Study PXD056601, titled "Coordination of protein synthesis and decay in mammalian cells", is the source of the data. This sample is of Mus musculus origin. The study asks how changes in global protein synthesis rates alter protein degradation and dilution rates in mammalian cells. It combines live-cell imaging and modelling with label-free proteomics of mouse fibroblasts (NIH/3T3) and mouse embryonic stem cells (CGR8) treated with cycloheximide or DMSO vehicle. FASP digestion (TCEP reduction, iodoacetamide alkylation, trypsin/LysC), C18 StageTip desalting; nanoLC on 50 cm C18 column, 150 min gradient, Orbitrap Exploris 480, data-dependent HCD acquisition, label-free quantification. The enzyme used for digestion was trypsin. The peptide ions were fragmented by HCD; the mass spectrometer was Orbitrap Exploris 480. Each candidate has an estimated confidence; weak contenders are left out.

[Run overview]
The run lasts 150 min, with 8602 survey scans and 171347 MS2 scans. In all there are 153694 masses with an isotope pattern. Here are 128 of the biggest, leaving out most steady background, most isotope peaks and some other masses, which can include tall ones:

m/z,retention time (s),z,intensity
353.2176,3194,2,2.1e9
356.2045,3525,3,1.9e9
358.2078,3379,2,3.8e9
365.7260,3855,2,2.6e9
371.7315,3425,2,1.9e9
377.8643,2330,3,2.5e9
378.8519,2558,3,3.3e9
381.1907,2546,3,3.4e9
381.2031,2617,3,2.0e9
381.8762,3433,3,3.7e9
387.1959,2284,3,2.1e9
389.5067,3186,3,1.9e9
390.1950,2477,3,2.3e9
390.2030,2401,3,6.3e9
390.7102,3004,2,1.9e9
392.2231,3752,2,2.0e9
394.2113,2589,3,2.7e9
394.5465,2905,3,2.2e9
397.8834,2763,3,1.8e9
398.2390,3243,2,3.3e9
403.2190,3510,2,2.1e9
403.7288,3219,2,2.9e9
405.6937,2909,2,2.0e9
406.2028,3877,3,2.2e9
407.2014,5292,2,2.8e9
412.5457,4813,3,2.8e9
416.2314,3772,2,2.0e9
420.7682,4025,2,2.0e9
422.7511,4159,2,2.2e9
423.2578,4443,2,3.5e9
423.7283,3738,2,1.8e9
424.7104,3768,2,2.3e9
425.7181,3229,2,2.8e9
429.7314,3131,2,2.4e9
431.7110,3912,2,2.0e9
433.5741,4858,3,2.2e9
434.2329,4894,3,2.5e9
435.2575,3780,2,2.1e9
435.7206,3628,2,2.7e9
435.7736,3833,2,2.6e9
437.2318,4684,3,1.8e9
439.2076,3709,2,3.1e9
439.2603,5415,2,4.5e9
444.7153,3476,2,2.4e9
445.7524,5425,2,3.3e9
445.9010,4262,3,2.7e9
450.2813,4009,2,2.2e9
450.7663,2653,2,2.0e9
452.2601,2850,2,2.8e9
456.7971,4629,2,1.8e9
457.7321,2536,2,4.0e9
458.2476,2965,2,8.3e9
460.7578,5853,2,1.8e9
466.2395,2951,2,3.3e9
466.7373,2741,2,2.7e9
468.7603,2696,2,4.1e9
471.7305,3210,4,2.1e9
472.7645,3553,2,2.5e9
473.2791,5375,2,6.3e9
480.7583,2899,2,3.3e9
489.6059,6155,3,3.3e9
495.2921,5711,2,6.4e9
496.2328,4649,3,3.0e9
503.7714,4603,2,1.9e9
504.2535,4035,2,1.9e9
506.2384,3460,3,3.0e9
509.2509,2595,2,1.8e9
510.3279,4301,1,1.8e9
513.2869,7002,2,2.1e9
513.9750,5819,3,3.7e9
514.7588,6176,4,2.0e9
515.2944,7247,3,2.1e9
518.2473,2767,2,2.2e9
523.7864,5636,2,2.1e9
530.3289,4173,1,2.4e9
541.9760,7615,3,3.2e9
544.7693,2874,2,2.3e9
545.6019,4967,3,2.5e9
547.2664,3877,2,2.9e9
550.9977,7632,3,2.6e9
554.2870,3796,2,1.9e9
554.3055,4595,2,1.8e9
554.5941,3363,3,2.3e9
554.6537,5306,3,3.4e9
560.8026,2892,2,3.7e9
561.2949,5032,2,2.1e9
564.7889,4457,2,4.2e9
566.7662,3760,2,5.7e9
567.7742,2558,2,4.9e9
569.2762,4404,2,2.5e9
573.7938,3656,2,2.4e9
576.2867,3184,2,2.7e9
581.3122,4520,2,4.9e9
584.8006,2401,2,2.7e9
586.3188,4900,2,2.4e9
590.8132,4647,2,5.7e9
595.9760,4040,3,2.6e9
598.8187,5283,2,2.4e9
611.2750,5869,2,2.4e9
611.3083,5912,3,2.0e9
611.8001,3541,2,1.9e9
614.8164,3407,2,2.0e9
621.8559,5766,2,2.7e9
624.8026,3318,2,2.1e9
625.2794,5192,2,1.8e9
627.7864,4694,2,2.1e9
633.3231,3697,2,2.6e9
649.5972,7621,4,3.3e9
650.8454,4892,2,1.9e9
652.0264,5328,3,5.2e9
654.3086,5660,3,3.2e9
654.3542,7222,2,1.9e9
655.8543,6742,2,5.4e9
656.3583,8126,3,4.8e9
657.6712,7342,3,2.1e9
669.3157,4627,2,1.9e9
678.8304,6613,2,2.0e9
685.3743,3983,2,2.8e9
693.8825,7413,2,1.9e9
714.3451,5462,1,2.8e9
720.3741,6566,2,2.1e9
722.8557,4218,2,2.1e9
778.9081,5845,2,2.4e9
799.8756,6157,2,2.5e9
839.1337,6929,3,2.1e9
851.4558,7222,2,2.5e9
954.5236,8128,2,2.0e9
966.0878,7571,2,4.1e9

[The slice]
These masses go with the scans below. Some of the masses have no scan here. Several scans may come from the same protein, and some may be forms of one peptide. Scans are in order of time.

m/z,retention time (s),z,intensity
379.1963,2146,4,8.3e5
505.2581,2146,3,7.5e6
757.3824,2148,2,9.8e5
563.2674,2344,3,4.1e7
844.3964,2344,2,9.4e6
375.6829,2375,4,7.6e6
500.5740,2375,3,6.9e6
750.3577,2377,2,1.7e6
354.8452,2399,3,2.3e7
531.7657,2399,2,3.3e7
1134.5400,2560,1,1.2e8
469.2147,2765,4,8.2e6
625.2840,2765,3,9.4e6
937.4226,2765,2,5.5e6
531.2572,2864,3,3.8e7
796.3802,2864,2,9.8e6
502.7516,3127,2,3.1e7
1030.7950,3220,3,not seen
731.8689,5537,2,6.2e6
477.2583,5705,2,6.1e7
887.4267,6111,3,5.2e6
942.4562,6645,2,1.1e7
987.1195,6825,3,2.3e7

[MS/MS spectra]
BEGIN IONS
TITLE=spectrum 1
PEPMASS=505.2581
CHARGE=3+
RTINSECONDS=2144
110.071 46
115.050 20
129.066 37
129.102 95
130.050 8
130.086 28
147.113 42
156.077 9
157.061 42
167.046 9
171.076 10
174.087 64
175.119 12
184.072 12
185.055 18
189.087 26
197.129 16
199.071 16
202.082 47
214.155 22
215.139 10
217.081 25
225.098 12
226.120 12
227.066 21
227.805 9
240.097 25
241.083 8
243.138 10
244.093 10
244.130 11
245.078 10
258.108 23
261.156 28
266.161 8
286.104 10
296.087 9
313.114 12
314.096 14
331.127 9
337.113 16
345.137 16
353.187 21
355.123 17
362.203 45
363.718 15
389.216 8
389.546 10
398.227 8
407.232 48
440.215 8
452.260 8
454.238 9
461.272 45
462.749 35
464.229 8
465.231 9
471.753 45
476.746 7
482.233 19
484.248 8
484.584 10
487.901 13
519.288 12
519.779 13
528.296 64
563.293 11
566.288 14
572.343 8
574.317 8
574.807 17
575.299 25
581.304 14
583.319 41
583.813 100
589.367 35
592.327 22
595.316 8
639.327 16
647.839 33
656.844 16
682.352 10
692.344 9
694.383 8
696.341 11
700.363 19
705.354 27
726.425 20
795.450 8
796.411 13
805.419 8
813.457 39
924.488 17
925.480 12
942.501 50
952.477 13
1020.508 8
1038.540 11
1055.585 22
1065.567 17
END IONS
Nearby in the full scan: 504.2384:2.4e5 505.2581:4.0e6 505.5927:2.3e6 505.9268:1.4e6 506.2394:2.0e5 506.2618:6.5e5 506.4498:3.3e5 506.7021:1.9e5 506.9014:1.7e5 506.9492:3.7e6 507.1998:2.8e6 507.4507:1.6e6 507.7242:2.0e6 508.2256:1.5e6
ID: NSEQIESHKVTNK
Probability: 99%
Source protein: Leucine-rich repeat flightless-interacting protein 1 (Lrrfip1, Q3UZ39)
Annotated peaks: 110.07 Imm-H; 129.10 y1-H2O; 130.09 y1-NH3; 147.11 y1; 174.09 a2; 184.07 b2-H2O; 185.06 b2-NH3; 189.09 int SE-CO; 199.07 int SE-H2O; 202.08 b2; 217.08 int SE; 225.10 int SH; 240.10 int EQ-H2O; 244.13 y2-NH3; 258.11 int EQ; 261.16 y2; 266.16 int HK; 313.11 b3-H2O; 314.10 b3-NH3; 331.13 b3; 362.20 y3; 363.72 y6++; 398.23 y7-H2O++; 407.23 y7++; 452.26 int SHKV; 461.27 y4; 462.75 y8-H2O++; 471.75 y8++; 482.23 int ESHK; 519.29 y9-H2O++; 519.78 y9-NH3++; 528.30 y9++; 572.34 y5-NH3; 583.32 y10-H2O++; 583.81 y10-NH3++; 589.37 y5; 592.33 y10++; 647.84 y11-H2O++; 656.84 y11++; 700.36 y12++; 726.43 y6; 795.45 y7-H2O; 813.46 y7; 924.49 y8-H2O; 925.48 y8-NH3; 942.50 y8; 1055.59 y9

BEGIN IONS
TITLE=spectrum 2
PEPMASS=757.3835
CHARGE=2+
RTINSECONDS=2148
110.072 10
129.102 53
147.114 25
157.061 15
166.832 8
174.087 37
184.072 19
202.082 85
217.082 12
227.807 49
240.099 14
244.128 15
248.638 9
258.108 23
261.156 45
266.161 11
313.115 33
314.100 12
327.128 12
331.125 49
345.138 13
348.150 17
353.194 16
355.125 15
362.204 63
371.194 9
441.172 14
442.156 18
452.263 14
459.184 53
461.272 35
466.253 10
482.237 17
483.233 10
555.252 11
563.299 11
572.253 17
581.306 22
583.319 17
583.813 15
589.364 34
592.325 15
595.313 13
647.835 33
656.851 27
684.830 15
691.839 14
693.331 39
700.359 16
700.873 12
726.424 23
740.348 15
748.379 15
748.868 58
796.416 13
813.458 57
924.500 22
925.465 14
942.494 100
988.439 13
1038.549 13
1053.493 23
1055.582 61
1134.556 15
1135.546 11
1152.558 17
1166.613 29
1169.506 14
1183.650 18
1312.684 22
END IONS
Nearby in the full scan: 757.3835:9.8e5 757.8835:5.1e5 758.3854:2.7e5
Same neutral mass as scan 1, in a different charge state and at about the same time. Shared peaks include scan 1's y5, y6, y7, y8, y9, y10++, y11++ and y12++.
ID: NSEQIESHKVTNK
Probability: 99%
Source protein: Leucine-rich repeat flightless-interacting protein 1 (Lrrfip1, Q3UZ39)
Annotated peaks: 110.07 Imm-H; 129.10 y1-H2O; 147.11 y1; 174.09 a2; 184.07 b2-H2O; 202.08 b2; 217.08 int SE; 240.10 int EQ-H2O; 244.13 y2-NH3; 258.11 int EQ; 261.16 y2; 266.16 int HK; 313.12 b3-H2O; 314.10 b3-NH3; 327.13 int SEQ-H2O; 331.13 b3; 345.14 int SEQ; 353.19 int SHK; 362.20 y3; 371.19 int EQI; 441.17 b4-H2O; 442.16 b4-NH3; 452.26 int SHKV; 459.18 b4; 461.27 y4; 482.24 int ESHK; 583.32 y10-H2O++; 583.81 y10-NH3++; 589.36 y5; 592.33 y10++; 647.84 y11-H2O++; 656.85 y11++; 691.84 y12-NH3++; 700.36 y12++; 726.42 y6; 748.38 precursor-H2O++; 748.87 precursor-NH3++; 813.46 y7; 924.50 y8-H2O; 925.47 y8-NH3; 942.49 y8; 1038.55 y9-NH3; 1053.49 b9; 1055.58 y9; 1134.56 b10-H2O; 1135.55 b10-NH3; 1152.56 b10; 1166.61 y10-NH3; 1183.65 y10; 1312.68 y11

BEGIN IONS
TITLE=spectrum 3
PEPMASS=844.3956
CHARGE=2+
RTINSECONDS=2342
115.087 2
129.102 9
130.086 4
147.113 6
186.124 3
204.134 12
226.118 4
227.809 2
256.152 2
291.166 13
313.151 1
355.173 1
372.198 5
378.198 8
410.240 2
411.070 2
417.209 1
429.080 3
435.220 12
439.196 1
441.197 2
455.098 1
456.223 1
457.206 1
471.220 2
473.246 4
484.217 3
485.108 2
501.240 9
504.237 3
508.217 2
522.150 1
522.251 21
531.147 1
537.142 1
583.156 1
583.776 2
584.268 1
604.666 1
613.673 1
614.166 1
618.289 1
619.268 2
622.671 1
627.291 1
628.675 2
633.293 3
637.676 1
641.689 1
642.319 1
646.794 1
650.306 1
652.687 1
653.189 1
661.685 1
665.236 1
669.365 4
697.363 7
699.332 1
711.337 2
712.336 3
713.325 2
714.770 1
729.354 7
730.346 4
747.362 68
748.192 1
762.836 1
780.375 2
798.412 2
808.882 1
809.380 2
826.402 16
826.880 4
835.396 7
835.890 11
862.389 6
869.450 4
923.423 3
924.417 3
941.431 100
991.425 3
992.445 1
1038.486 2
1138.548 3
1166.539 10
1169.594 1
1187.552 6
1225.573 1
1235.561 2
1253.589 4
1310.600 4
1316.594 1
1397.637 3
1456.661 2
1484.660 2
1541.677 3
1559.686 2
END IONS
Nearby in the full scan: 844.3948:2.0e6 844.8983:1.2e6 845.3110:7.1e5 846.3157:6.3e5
ID: AGSREPVEDPQSGSSGK
Probability: 99%
Source protein: Leucine-rich repeat flightless-interacting protein 1 (Lrrfip1, Q3UZ39)
Annotated peaks: 129.10 y1-H2O; 130.09 y1-NH3; 147.11 y1; 186.12 y2-H2O; 204.13 y2; 226.12 int PQ; 291.17 y3; 313.15 int PQS; 355.17 b4-NH3; 372.20 b4; 378.20 y4; 417.21 y5-H2O; 435.22 y5; 441.20 int PVED; 457.21 int PQSGS; 471.22 b9++; 473.25 a5; 484.22 b5-NH3; 501.24 b5; 504.24 y6-H2O; 522.25 y6; 583.78 b11++; 618.29 b12-H2O++; 627.29 b12++; 646.79 b13-H2O++; 650.31 y7; 669.37 a7; 697.36 b7; 729.35 y8-H2O; 747.36 y8; 762.84 b16-NH3++; 780.38 y15++; 798.41 a8; 808.88 y16++; 809.38 b8-NH3; 826.40 b8; 835.40 precursor-H2O++; 835.89 precursor-NH3++; 862.39 y9; 923.42 b9-H2O; 941.43 b9; 991.43 y10; 1038.49 b10; 1138.55 a11; 1166.54 b11; 1187.55 y12; 1235.56 b12-H2O; 1310.60 b13; 1316.59 y13; 1397.64 b14; 1456.66 a15; 1484.66 b15; 1541.68 b16

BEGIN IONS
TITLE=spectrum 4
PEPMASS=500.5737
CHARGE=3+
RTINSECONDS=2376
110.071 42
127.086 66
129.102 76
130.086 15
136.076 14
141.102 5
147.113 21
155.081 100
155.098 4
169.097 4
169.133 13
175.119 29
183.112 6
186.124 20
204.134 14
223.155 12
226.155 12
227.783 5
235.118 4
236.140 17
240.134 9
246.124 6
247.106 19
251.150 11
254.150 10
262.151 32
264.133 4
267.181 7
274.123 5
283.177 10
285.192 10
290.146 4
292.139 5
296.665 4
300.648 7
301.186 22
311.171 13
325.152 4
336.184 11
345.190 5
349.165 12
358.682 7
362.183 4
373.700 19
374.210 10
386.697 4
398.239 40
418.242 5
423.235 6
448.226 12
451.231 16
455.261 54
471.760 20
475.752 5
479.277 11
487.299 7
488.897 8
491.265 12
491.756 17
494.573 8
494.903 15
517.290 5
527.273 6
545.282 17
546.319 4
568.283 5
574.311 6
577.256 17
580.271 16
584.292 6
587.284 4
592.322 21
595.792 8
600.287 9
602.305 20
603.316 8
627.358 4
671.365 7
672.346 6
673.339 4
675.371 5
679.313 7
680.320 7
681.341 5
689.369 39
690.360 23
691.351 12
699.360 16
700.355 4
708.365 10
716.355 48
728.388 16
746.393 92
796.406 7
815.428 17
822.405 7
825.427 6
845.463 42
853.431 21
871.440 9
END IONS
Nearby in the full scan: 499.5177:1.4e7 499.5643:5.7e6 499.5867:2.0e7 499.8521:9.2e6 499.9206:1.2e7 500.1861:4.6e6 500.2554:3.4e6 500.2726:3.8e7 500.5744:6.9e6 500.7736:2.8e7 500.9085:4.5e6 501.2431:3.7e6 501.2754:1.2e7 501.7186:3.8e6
ID: QYEEKNKEFER
Probability: 85%
Source protein: Leucine-rich repeat flightless-interacting protein 1 (Lrrfip1, Q3UZ39)
Annotated peaks: 136.08 Imm-Y; 175.12 y1; 264.13 a2; 451.23 y3; 475.75 y7++; 494.57 precursor-H2O+++; 494.90 precursor-NH3+++; 580.27 y4; 595.79 y9-H2O++; 690.36 y5-H2O; 708.37 y5; 822.41 y6
Likely also present: GPVGPHGPPGK, charge 2, m/z 500.27; its peaks: 147.11 y1; 155.08 b2; 204.13 y2; 254.15 b3; 301.19 y3; 311.17 b4; 398.24 y4; 455.26 y5; 545.28 b6; 592.32 y6; 602.31 b7; 689.37 y7; 746.39 y8; 796.41 b9; 845.46 y9; 853.43 b10

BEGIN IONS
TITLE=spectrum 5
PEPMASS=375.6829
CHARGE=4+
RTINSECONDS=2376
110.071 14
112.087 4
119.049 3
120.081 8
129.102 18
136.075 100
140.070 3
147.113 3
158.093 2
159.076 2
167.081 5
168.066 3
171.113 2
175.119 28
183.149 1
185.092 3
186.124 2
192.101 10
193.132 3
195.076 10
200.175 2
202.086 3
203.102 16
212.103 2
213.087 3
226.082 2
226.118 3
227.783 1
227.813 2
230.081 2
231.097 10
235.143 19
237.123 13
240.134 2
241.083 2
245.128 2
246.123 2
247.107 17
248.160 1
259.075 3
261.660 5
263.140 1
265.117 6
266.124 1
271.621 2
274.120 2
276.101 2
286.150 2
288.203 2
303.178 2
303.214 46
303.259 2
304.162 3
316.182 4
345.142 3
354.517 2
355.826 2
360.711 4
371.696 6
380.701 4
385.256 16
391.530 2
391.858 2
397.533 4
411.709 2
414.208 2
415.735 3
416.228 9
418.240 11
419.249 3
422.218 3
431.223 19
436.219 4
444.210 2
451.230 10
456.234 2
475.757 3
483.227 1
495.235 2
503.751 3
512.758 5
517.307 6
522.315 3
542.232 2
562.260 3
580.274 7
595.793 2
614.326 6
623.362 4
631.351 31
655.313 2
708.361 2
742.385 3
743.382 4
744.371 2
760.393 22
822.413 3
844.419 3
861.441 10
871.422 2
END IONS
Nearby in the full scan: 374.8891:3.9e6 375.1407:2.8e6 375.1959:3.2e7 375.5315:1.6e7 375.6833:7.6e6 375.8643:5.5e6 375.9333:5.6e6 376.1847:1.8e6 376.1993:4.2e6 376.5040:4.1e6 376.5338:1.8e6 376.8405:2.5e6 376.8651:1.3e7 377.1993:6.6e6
Same neutral mass as scan 4, in a different charge state and at about the same time. Recurring here: that scan's y1, y3, y4, y5, y6 and y7++.
ID: QYEEKNKEFER
Probability: 99%
Source protein: Leucine-rich repeat flightless-interacting protein 1 (Lrrfip1, Q3UZ39)
Annotated peaks: 112.09 Imm-R-NH3; 120.08 Imm-F; 136.08 Imm-Y; 158.09 y1-NH3; 175.12 y1; 226.12 y3++; 274.12 b2-H2O; 286.15 y2-H2O; 304.16 y2; 411.71 y6++; 451.23 y3; 475.76 y7++; 562.26 y4-H2O; 580.27 y4; 595.79 y9-H2O++; 708.36 y5; 822.41 y6
Likely also present: VYTENVDKR, charge 3, m/z 375.20; its peaks: 263.14 b2; 303.21 y2; 418.24 y3; 517.31 y4; 631.35 y5; 760.39 y6; 861.44 y7

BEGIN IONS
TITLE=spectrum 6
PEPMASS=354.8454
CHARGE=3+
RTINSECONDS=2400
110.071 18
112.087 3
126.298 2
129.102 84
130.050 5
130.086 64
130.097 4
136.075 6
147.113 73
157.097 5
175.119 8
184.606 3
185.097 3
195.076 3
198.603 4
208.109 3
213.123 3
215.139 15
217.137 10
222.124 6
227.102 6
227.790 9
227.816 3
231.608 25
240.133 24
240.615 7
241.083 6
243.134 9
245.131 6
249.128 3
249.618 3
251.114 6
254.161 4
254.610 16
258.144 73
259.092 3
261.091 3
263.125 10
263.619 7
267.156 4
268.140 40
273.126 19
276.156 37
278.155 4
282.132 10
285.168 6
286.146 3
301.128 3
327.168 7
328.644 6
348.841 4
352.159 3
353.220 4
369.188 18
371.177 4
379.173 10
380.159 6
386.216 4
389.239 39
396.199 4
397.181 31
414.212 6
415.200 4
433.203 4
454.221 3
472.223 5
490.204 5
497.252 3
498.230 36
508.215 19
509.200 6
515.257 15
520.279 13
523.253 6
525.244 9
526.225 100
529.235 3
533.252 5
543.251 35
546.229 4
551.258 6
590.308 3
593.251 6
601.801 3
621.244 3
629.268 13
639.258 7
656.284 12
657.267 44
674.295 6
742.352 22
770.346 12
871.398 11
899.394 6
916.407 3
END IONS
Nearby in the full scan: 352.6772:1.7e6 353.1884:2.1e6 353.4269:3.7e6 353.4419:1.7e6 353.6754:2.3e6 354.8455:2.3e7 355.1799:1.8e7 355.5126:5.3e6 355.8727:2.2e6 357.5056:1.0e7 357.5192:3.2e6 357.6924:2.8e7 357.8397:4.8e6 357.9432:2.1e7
ID: QREEMLEK
Probability: 99%
Source protein: Leucine-rich repeat flightless-interacting protein 1 (Lrrfip1, Q3UZ39)
Annotated peaks: 112.09 Imm-R-NH3; 129.10 y1-H2O; 130.09 y1-NH3; 147.11 y1; 198.60 b3-H2O++; 215.14 int LE-CO; 217.14 int ML-CO; 241.08 int EE-H2O; 243.13 int LE; 245.13 int ML; 258.14 y2-H2O; 259.09 int EE; 261.09 int EM; 263.13 b4-H2O++; 263.62 b4-NH3++; 267.16 b2-H2O; 268.14 b2-NH3; 276.16 y2; 285.17 b2; 328.64 b5-H2O++; 348.84 precursor-H2O+++; 386.22 a3; 389.24 y3; 396.20 b3-H2O; 397.18 b3-NH3; 414.21 b3; 515.26 a4; 520.28 y4; 525.24 b4-H2O; 526.23 b4-NH3; 543.25 b4; 656.28 b5-H2O; 657.27 b5-NH3; 674.30 b5; 770.35 b6-NH3; 899.39 b7-NH3; 916.41 b7

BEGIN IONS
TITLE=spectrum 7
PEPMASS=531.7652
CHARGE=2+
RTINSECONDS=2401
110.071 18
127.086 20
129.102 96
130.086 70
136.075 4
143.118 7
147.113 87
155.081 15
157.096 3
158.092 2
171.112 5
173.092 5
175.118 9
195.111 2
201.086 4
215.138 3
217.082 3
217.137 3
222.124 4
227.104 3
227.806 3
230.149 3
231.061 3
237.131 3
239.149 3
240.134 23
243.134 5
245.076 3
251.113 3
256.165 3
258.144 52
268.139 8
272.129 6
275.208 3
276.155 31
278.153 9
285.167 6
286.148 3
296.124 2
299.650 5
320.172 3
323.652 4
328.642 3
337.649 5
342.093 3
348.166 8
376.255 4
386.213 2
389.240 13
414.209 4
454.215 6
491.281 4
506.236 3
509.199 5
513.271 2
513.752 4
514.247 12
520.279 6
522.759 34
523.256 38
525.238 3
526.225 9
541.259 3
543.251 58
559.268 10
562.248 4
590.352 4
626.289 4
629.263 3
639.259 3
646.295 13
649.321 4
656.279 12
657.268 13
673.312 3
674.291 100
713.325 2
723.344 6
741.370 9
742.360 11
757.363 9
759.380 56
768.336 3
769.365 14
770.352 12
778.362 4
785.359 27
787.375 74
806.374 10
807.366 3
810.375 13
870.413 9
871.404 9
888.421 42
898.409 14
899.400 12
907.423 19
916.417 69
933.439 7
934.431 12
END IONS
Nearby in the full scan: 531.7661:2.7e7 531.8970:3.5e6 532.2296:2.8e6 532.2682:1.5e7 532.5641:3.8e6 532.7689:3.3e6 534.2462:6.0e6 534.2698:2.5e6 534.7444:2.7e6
The same neutral mass as scan 6, at another charge and at about the same time. The peaks in common include that scan's b3, b4, b5, b7, y1, y2, y3 and y4.
ID: QREEMLEK
Probability: 99%
Source protein: Leucine-rich repeat flightless-interacting protein 1 (Lrrfip1, Q3UZ39)
Annotated peaks: 129.10 y1-H2O; 130.09 y1-NH3; 147.11 y1; 215.14 int LE-CO; 243.13 int LE; 258.14 y2-H2O; 268.14 b2-NH3; 272.13 b4++; 276.16 y2; 285.17 b2; 286.15 int RE; 328.64 b5-H2O++; 337.65 b5++; 386.21 a3; 389.24 y3; 414.21 b3; 520.28 y4; 522.76 precursor-H2O++; 523.26 precursor-NH3++; 525.24 b4-H2O; 526.23 b4-NH3; 543.25 b4; 646.30 a5; 649.32 y5; 656.28 b5-H2O; 657.27 b5-NH3; 674.29 b5; 759.38 a6; 769.37 b6-H2O; 770.35 b6-NH3; 778.36 y6; 787.38 b6; 888.42 a7; 898.41 b7-H2O; 916.42 b7

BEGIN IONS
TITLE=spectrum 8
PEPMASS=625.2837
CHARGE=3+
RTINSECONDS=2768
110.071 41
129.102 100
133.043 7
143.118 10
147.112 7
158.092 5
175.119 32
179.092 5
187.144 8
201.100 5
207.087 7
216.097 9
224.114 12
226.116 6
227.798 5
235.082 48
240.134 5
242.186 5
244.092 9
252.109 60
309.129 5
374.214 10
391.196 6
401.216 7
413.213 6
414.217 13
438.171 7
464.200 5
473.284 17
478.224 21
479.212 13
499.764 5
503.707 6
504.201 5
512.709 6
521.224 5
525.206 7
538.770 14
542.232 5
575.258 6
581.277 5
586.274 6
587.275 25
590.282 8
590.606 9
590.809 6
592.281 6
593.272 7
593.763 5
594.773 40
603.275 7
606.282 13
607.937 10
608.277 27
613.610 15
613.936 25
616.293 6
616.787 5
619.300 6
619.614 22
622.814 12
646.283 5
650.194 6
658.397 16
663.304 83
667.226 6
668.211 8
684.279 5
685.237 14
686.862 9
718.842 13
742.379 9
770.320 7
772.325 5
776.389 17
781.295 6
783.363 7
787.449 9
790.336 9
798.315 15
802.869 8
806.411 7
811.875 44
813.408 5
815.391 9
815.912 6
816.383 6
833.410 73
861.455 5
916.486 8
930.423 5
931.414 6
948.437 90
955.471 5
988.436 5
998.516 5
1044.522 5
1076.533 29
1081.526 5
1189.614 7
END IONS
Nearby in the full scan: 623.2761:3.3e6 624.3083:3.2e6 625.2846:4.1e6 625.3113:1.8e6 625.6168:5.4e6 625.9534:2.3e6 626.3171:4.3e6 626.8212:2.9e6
ID: NHGESC[Carbamidomethyl]LKDGLGQSSER
Probability: 99%
Source protein: Leucine-rich repeat flightless-interacting protein 1 (Lrrfip1, Q3UZ39)
Annotated peaks: 110.07 Imm-H; 133.04 Imm-C(cam); 158.09 y1-NH3; 175.12 y1; 216.10 int QS; 224.11 a2; 235.08 b2-NH3; 242.19 int LK; 252.11 b2; 309.13 b3; 391.20 y3; 438.17 b4; 478.22 y4; 512.71 b9-NH3++; 521.22 b9++; 525.21 b5; 538.77 y10++; 587.28 y16+++; 606.28 y5; 619.61 precursor-NH3+++; 646.28 y6-NH3; 663.30 y6; 667.23 b6-H2O; 668.21 b6-NH3; 685.24 b6; 718.84 y13++; 770.32 a7; 776.39 y7; 781.30 b7-NH3; 783.36 y14++; 798.32 b7; 802.87 y15-H2O++; 811.88 y15++; 815.39 y8-H2O; 816.38 y8-NH3; 833.41 y8; 930.42 y9-H2O; 931.41 y9-NH3; 948.44 y9; 1076.53 y10; 1189.61 y11

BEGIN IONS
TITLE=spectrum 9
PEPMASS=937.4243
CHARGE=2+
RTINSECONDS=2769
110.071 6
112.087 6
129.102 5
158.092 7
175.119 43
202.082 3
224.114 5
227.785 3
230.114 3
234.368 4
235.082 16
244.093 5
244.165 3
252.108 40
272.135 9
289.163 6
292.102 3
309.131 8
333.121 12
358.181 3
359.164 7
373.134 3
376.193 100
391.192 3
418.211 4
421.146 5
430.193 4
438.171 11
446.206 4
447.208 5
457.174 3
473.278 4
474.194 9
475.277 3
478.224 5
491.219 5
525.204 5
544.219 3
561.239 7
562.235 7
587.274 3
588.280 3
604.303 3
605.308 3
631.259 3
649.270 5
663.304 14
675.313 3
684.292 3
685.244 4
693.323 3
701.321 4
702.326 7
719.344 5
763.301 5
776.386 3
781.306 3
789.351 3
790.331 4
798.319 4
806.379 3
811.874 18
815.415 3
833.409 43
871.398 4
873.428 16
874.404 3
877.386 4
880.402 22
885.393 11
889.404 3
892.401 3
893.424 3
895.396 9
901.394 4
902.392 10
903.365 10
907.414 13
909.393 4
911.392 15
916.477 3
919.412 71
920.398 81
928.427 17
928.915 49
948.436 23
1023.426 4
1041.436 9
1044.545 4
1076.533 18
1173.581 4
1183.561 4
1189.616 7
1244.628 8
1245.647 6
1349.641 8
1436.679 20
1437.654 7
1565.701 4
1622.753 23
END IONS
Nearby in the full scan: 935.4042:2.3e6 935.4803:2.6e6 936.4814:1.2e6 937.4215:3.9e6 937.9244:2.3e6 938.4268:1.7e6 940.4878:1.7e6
Same neutral mass as scan 8, at another charge and at about the same time. Shared peaks include that scan's y4, y6, y7, y8, y9, y10, y11 and y15++.
ID: NHGESC[Carbamidomethyl]LKDGLGQSSER
Probability: 99%
Source protein: Leucine-rich repeat flightless-interacting protein 1 (Lrrfip1, Q3UZ39)
Annotated peaks: 110.07 Imm-H; 112.09 Imm-R-NH3; 158.09 y1-NH3; 175.12 y1; 224.11 a2; 235.08 b2-NH3; 252.11 b2; 292.10 b3-NH3; 309.13 b3; 391.19 y3; 421.15 b4-NH3; 438.17 b4; 478.22 y4; 525.20 b5; 588.28 y5-H2O; 663.30 y6; 776.39 y7; 798.32 b7; 811.87 y15++; 833.41 y8; 871.40 y16-H2O++; 880.40 y16++; 909.39 b8-NH3; 928.43 precursor-H2O++; 928.92 precursor-NH3++; 948.44 y9; 1023.43 b9-H2O; 1041.44 b9; 1076.53 y10; 1189.62 y11; 1349.64 y12; 1436.68 y13; 1565.70 y14; 1622.75 y15

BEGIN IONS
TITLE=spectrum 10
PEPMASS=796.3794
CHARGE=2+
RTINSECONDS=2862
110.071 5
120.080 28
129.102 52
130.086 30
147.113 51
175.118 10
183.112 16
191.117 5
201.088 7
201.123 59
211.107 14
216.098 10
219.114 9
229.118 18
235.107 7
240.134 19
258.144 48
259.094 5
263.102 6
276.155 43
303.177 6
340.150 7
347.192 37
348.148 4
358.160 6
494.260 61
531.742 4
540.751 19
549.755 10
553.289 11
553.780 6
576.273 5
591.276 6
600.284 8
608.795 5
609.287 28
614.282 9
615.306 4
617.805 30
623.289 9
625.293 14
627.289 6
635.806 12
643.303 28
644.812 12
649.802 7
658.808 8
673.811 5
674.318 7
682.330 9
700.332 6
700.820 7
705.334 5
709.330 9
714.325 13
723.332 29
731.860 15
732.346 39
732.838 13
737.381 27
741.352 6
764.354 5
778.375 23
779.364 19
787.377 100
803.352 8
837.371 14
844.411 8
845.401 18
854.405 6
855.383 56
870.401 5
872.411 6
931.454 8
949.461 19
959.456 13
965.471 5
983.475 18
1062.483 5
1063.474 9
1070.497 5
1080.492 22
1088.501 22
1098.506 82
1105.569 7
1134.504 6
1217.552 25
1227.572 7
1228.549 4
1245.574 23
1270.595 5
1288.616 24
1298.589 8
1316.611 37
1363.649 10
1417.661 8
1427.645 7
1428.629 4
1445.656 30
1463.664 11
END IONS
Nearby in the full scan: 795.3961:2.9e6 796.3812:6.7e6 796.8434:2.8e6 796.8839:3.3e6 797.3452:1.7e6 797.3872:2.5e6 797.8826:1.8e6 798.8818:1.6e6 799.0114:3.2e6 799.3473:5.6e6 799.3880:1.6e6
ID: EVEERPDKDFAEK
Probability: 99%
Source protein: Leucine-rich repeat flightless-interacting protein 1 (Lrrfip1, Q3UZ39)
Annotated peaks: 120.08 Imm-F; 129.10 y1-H2O; 130.09 y1-NH3; 147.11 y1; 191.12 int FA-CO; 201.09 int AE; 201.12 a2; 211.11 b2-H2O; 219.11 int FA; 229.12 b2; 235.11 int DF-CO; 258.14 y2-H2O; 259.09 int EE; 263.10 int DF; 276.16 y2; 340.15 b3-H2O; 347.19 y3; 358.16 b3; 494.26 y4; 540.75 b9-H2O++; 549.76 b9++; 553.29 y9++; 591.28 y5-H2O; 608.80 y10-H2O++; 609.29 y5; 614.28 b10-H2O++; 615.31 a5; 617.81 y10++; 623.29 b10++; 625.29 b5-H2O; 643.30 b5; 649.80 b11-H2O++; 658.81 b11++; 673.81 y11-NH3++; 674.32 y11-NH3++ iso1; 682.33 y11++; 714.33 b12-H2O++; 723.33 b12++; 731.86 y12++; 737.38 y6; 787.38 precursor-H2O++; 837.37 b7-H2O; 855.38 b7; 931.45 y8-H2O; 949.46 y8; 965.47 b8-H2O; 983.48 b8; 1080.49 b9-H2O; 1098.51 b9; 1105.57 y9; 1227.57 b10-H2O; 1228.55 b10-NH3; 1245.57 b10; 1288.62 a11; 1298.59 b11-H2O; 1316.61 b11; 1363.65 y11; 1417.66 a12; 1427.65 b12-H2O; 1428.63 b12-NH3; 1445.66 b12

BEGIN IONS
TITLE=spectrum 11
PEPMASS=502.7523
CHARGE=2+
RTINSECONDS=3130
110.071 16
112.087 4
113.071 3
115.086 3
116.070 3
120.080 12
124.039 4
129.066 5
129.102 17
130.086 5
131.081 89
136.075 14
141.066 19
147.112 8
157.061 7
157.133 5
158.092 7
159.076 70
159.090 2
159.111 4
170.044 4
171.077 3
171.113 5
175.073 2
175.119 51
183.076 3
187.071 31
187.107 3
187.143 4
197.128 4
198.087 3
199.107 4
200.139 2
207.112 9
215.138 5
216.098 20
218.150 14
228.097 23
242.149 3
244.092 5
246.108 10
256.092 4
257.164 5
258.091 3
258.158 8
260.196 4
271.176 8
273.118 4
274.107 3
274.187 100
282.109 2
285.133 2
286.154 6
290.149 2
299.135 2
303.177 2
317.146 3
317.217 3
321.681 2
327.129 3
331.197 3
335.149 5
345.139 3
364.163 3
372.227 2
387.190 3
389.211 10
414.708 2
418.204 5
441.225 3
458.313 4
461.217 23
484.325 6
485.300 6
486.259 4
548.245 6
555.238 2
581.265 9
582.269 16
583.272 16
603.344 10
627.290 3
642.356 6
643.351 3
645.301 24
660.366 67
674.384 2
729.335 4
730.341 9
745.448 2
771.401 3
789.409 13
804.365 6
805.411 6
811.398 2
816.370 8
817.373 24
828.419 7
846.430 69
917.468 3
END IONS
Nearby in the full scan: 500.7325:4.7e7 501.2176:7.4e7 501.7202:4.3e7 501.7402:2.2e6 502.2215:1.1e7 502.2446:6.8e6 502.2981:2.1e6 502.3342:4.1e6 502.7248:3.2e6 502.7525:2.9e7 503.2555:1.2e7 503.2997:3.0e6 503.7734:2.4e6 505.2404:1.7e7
ID: SAGEGTLDVR
Probability: 99%
Source protein: a variant or close relative of Leucine-rich repeat flightless-interacting protein 1 (Lrrfip1, Q3UZ39)
Annotated peaks: 112.09 Imm-R-NH3; 129.07 int AG; 131.08 a2; 141.07 b2-H2O; 158.09 y1-NH3; 159.08 b2; 175.12 y1; 187.07 int GE; 187.14 int TL-CO; 197.13 int TL-H2O; 198.09 b3-H2O; 215.14 int TL; 216.10 b3; 244.09 int GEG; 274.19 y2; 317.15 a4; 321.68 y6-H2O++; 327.13 b4-H2O; 345.14 b4; 387.19 int GTLD; 389.21 y3; 603.34 y5; 642.36 y6-H2O; 660.37 y6; 771.40 y7-H2O; 789.41 y7; 828.42 y8-H2O; 846.43 y8; 917.47 y9

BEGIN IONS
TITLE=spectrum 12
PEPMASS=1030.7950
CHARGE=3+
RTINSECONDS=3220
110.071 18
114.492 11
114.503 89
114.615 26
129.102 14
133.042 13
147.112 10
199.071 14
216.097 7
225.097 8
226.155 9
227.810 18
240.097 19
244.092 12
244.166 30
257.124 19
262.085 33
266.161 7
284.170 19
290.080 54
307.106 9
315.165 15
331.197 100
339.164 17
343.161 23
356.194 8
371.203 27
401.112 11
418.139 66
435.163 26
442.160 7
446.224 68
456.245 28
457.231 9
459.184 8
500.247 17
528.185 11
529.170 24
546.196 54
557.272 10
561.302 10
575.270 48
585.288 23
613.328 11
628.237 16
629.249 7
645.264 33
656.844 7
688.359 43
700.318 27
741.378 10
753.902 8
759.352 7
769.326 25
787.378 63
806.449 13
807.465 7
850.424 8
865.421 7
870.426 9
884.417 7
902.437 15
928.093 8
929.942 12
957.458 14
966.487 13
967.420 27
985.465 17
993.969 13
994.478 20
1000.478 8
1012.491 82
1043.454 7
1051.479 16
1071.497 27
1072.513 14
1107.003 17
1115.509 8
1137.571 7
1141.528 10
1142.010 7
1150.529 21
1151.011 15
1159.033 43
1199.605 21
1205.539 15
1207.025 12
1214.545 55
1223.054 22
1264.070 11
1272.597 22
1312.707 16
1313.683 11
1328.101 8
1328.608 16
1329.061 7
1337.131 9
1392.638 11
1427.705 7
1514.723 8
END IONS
ID: C[Carbamidomethyl]EQQVQSQDQENTSDLKNSEQIESHK as its M+1 isotope
Probability: 99%
Source protein: Leucine-rich repeat flightless-interacting protein 1 (Lrrfip1, Q3UZ39)
Annotated peaks: 110.07 Imm-H; 129.10 y1-H2O; 133.04 a1; 147.11 y1; 262.09 a2; 266.16 y2-H2O; 284.17 y2; 290.08 b2; 315.17 int VQS; 356.19 int QQV; 371.20 y3; 401.11 b3-NH3; 418.14 b3; 459.18 int QSQD; 500.25 y4; 528.19 b4-H2O; 529.17 b4-NH3; 546.20 b4; 613.33 y5; 628.24 b5-NH3; 645.26 b5; 656.84 y11++; 741.38 y6; 865.42 y15++; 870.43 y7; 929.94 y16++; 957.46 y8; 985.47 y17-NH3++; 993.97 y17++; 994.48 y17++ iso1; 1051.48 y18++; 1071.50 y9; 1107.00 y19-NH3++; 1115.51 y19++; 1150.53 y20-NH3++; 1159.03 y20++; 1199.61 y10; 1214.55 y21-NH3++; 1223.05 y21++; 1264.07 y22-NH3++; 1272.60 y22++; 1328.10 y23-NH3++; 1328.61 y23-NH3++ iso1; 1427.71 y12; 1514.72 y13

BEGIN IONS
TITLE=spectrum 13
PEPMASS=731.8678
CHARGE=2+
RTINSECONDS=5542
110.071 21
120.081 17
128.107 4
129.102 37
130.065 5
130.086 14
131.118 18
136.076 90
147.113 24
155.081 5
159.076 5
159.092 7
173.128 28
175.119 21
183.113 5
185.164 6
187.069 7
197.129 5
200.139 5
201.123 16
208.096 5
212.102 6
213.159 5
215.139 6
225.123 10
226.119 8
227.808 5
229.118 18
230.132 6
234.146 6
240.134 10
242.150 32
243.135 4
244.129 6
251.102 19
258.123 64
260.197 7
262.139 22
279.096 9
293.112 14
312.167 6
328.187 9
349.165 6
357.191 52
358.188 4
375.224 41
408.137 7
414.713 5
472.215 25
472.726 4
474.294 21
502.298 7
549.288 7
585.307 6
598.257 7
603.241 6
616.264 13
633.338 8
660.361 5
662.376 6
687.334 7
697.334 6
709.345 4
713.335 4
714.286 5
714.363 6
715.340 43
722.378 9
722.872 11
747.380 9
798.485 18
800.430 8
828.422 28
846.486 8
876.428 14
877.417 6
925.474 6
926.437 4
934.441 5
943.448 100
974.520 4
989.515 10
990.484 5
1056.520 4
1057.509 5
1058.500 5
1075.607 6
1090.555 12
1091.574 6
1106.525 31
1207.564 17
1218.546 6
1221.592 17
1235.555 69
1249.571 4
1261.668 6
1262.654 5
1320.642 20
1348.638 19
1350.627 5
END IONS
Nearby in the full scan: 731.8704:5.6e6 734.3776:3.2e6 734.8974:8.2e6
ID: LQMTIENMNQLK
Probability: 90%
Source protein: Mini-chromosome maintenance complex-binding protein (Mcmbp, Q8R3C0)
Annotated peaks: 129.10 y1-H2O; 130.09 y1-NH3; 147.11 y1; 225.12 b2-NH3; 242.15 b2; 260.20 y2; 502.30 y4; 633.34 y5; 722.87 precursor-H2O++; 747.38 y6; 876.43 y7; 989.52 y8; 1090.56 y9; 1221.59 y10

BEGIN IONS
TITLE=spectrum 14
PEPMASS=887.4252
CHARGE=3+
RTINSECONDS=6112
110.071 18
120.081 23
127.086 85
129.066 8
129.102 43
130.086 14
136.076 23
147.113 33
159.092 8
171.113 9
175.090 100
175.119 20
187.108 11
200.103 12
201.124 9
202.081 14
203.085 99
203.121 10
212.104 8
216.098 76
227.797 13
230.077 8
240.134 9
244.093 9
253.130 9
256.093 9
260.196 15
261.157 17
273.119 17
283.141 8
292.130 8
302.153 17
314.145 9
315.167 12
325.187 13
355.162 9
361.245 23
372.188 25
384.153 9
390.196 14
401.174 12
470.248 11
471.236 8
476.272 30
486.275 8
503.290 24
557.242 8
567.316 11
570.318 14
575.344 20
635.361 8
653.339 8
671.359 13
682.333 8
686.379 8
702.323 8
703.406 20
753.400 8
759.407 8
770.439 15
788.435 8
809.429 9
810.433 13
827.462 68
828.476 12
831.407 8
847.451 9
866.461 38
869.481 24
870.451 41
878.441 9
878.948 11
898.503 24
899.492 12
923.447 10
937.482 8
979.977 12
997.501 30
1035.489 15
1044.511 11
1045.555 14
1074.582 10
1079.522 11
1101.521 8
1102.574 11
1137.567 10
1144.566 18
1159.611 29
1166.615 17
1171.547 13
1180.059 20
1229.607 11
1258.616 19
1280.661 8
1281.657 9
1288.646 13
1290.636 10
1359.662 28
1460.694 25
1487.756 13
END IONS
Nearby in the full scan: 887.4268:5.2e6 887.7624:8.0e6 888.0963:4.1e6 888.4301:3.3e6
ID: AMVSNAQLDNEKTNFMYQVDTLK
Probability: 99%
Source protein: Leucine-rich repeat flightless-interacting protein 1 (Lrrfip1, Q3UZ39)
Annotated peaks: 120.08 Imm-F; 129.10 y1-H2O; 130.09 y1-NH3; 136.08 Imm-Y; 147.11 y1; 175.09 a2; 203.09 b2; 260.20 y2; 273.12 int SNA; 302.15 b3; 314.15 int NAQ; 361.25 y3; 372.19 int NEK; 476.27 y4; 557.24 b6-NH3; 575.34 y5; 702.32 b7; 866.46 y7; 979.98 y16++; 997.50 y8; 1035.49 y17-NH3++; 1079.52 y18++; 1144.57 y9; 1171.55 y20-NH3++; 1180.06 y20++; 1229.61 y21++; 1258.62 y10; 1359.66 y11; 1487.76 y12

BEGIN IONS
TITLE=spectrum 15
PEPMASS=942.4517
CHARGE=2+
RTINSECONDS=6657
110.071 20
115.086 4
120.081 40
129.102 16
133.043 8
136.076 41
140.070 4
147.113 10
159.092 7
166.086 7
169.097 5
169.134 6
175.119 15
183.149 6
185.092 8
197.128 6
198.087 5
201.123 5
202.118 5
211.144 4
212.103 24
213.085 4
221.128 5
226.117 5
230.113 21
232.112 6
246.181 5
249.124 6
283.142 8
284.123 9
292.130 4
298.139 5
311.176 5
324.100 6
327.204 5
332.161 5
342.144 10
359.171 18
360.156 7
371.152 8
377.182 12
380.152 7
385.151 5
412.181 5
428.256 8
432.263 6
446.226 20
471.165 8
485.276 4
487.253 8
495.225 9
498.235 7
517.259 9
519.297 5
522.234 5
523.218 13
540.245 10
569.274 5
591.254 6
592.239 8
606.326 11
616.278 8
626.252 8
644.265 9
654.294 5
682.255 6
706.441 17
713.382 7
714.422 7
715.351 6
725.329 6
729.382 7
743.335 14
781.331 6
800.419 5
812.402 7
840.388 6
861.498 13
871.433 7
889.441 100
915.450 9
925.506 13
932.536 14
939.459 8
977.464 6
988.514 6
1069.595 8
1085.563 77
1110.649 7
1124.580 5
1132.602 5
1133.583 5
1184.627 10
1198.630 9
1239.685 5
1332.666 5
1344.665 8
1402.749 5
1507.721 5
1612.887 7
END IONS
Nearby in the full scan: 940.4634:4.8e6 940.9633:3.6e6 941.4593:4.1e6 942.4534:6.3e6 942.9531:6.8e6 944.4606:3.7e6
ID: QTFYC[Carbamidomethyl]VPVPGESSWVK
Probability: 99%
Source protein: Mini-chromosome maintenance complex-binding protein (Mcmbp, Q8R3C0)
Annotated peaks: 120.08 Imm-F; 129.10 y1-H2O; 133.04 Imm-C(cam); 136.08 Imm-Y; 147.11 y1; 159.09 Imm-W; 169.13 int VP-CO; 197.13 int VP; 202.12 a2; 212.10 b2-H2O; 213.09 b2-NH3; 221.13 int TF-CO; 230.11 b2; 246.18 y2; 249.12 int TF; 284.12 int PGE; 324.10 int YC[Carbamidomethyl]; 359.17 b3-H2O; 360.16 b3-NH3; 377.18 b3; 432.26 y3; 519.30 y4; 522.23 b4-H2O; 523.22 b4-NH3; 540.25 b4; 606.33 y5; 644.27 int PGESSW; 781.33 b6-H2O; 871.43 y8-H2O; 889.44 y8; 977.46 b8-H2O; 988.51 y9; 1085.56 y10; 1184.63 y11; 1344.67 y12; 1507.72 y13

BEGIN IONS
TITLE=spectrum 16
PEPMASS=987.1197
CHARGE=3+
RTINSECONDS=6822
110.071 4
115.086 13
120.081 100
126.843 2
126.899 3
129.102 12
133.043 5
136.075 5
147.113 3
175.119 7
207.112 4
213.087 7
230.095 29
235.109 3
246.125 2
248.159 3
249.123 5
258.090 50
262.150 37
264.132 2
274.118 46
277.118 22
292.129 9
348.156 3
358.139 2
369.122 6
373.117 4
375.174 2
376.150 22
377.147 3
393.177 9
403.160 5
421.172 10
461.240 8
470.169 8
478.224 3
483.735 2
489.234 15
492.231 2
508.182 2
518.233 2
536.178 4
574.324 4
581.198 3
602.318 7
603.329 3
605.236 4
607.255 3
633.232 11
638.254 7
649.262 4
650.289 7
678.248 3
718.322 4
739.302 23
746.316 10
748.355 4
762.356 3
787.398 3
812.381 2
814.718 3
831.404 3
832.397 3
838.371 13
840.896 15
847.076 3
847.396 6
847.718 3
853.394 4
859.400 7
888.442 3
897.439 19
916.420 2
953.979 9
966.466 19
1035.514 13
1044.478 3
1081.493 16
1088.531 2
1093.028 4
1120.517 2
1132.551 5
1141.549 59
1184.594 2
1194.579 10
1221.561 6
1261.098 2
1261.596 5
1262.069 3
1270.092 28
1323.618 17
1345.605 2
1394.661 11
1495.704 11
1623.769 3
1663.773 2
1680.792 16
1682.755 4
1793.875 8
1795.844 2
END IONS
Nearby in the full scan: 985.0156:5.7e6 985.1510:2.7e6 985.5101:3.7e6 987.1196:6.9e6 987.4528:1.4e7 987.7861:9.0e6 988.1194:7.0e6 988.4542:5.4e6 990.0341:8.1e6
ID: GSFEPC[Carbamidomethyl]PDYILGQTAEIDKVTC[Carbamidomethyl]TDSR
Probability: 99%
Source protein: Leucine-rich repeat flightless-interacting protein 1 (Lrrfip1, Q3UZ39)
Annotated peaks: 120.08 Imm-F; 133.04 Imm-C(cam); 136.08 Imm-Y; 175.12 y1; 207.11 int SF-CO; 213.09 int PD; 230.10 int PC[Carbamidomethyl]-CO; 235.11 int SF; 249.12 int FE-CO; 258.09 int PC[Carbamidomethyl]; 262.15 y2; 264.13 a3; 274.12 b3-H2O; 277.12 int FE; 292.13 b3; 373.12 int C[Carbamidomethyl]PD; 376.15 int PDY; 393.18 a4; 403.16 b4-H2O; 421.17 b4; 470.17 int PC[Carbamidomethyl]PD; 478.22 y4; 483.74 y8++; 489.23 int PDYI; 536.18 int C[Carbamidomethyl]PDY; 602.32 int PDYIL; 633.23 int PC[Carbamidomethyl]PDY; 638.25 y5; 678.25 b6; 739.30 y6; 746.32 int PC[Carbamidomethyl]PDYI; 748.36 y13++; 812.38 y14++; 838.37 y7; 840.90 y15++; 888.44 y16-H2O++; 897.44 y16++; 953.98 y17++; 966.47 y8; 1035.51 y18++; 1081.49 y9; 1093.03 y19++; 1132.55 y20-H2O++; 1141.55 y20++; 1194.58 y10; 1221.56 y21++; 1261.10 y22-H2O++; 1261.60 y22-H2O++ iso1; 1270.09 y22++; 1323.62 y11; 1394.66 y12; 1495.70 y13; 1623.77 y14; 1663.77 y15-NH3; 1680.79 y15; 1793.88 y16

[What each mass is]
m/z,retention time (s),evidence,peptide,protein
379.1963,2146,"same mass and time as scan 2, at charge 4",NSEQIESHKVTNK,Lrrfip1
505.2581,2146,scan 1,NSEQIESHKVTNK,Lrrfip1
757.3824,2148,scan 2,NSEQIESHKVTNK,Lrrfip1
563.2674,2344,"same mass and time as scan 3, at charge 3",AGSREPVEDPQSGSSGK,Lrrfip1
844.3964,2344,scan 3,AGSREPVEDPQSGSSGK,Lrrfip1
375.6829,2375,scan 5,QYEEKNKEFER,Lrrfip1
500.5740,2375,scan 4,QYEEKNKEFER,Lrrfip1
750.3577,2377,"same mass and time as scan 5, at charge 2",QYEEKNKEFER,Lrrfip1
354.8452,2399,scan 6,QREEMLEK,Lrrfip1
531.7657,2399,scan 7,QREEMLEK,Lrrfip1
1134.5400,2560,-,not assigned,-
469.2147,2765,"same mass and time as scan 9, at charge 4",NHGESC[Carbamidomethyl]LKDGLGQSSER,Lrrfip1
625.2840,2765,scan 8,NHGESC[Carbamidomethyl]LKDGLGQSSER,Lrrfip1
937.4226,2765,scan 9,NHGESC[Carbamidomethyl]LKDGLGQSSER,Lrrfip1
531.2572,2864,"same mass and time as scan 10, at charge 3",EVEERPDKDFAEK,Lrrfip1
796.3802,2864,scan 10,EVEERPDKDFAEK,Lrrfip1
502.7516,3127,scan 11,SAGEGTLDVR,a variant or close relative of Lrrfip1
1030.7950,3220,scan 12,C[Carbamidomethyl]EQQVQSQDQENTSDLKNSEQIESHK as its M+1 isotope,Lrrfip1
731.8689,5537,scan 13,LQMTIENMNQLK,Mcmbp
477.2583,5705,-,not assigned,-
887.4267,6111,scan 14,AMVSNAQLDNEKTNFMYQVDTLK,Lrrfip1
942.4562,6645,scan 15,QTFYC[Carbamidomethyl]VPVPGESSWVK,Mcmbp
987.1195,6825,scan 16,GSFEPC[Carbamidomethyl]PDYILGQTAEIDKVTC[Carbamidomethyl]TDSR,Lrrfip1

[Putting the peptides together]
- Scans 1, 2, 3, 4, 5, 6, 7, 8, 9, 10, 11, 12, 14 and 16: 10 peptides of Leucine-rich repeat flightless-interacting protein 1 (Lrrfip1, Q3UZ39) or of its close relatives.
- Scans 13 and 15: 2 peptides of Mini-chromosome maintenance complex-binding protein (Mcmbp, Q8R3C0). These scans cover residues 127-142 and 420-431 of its 642 residues.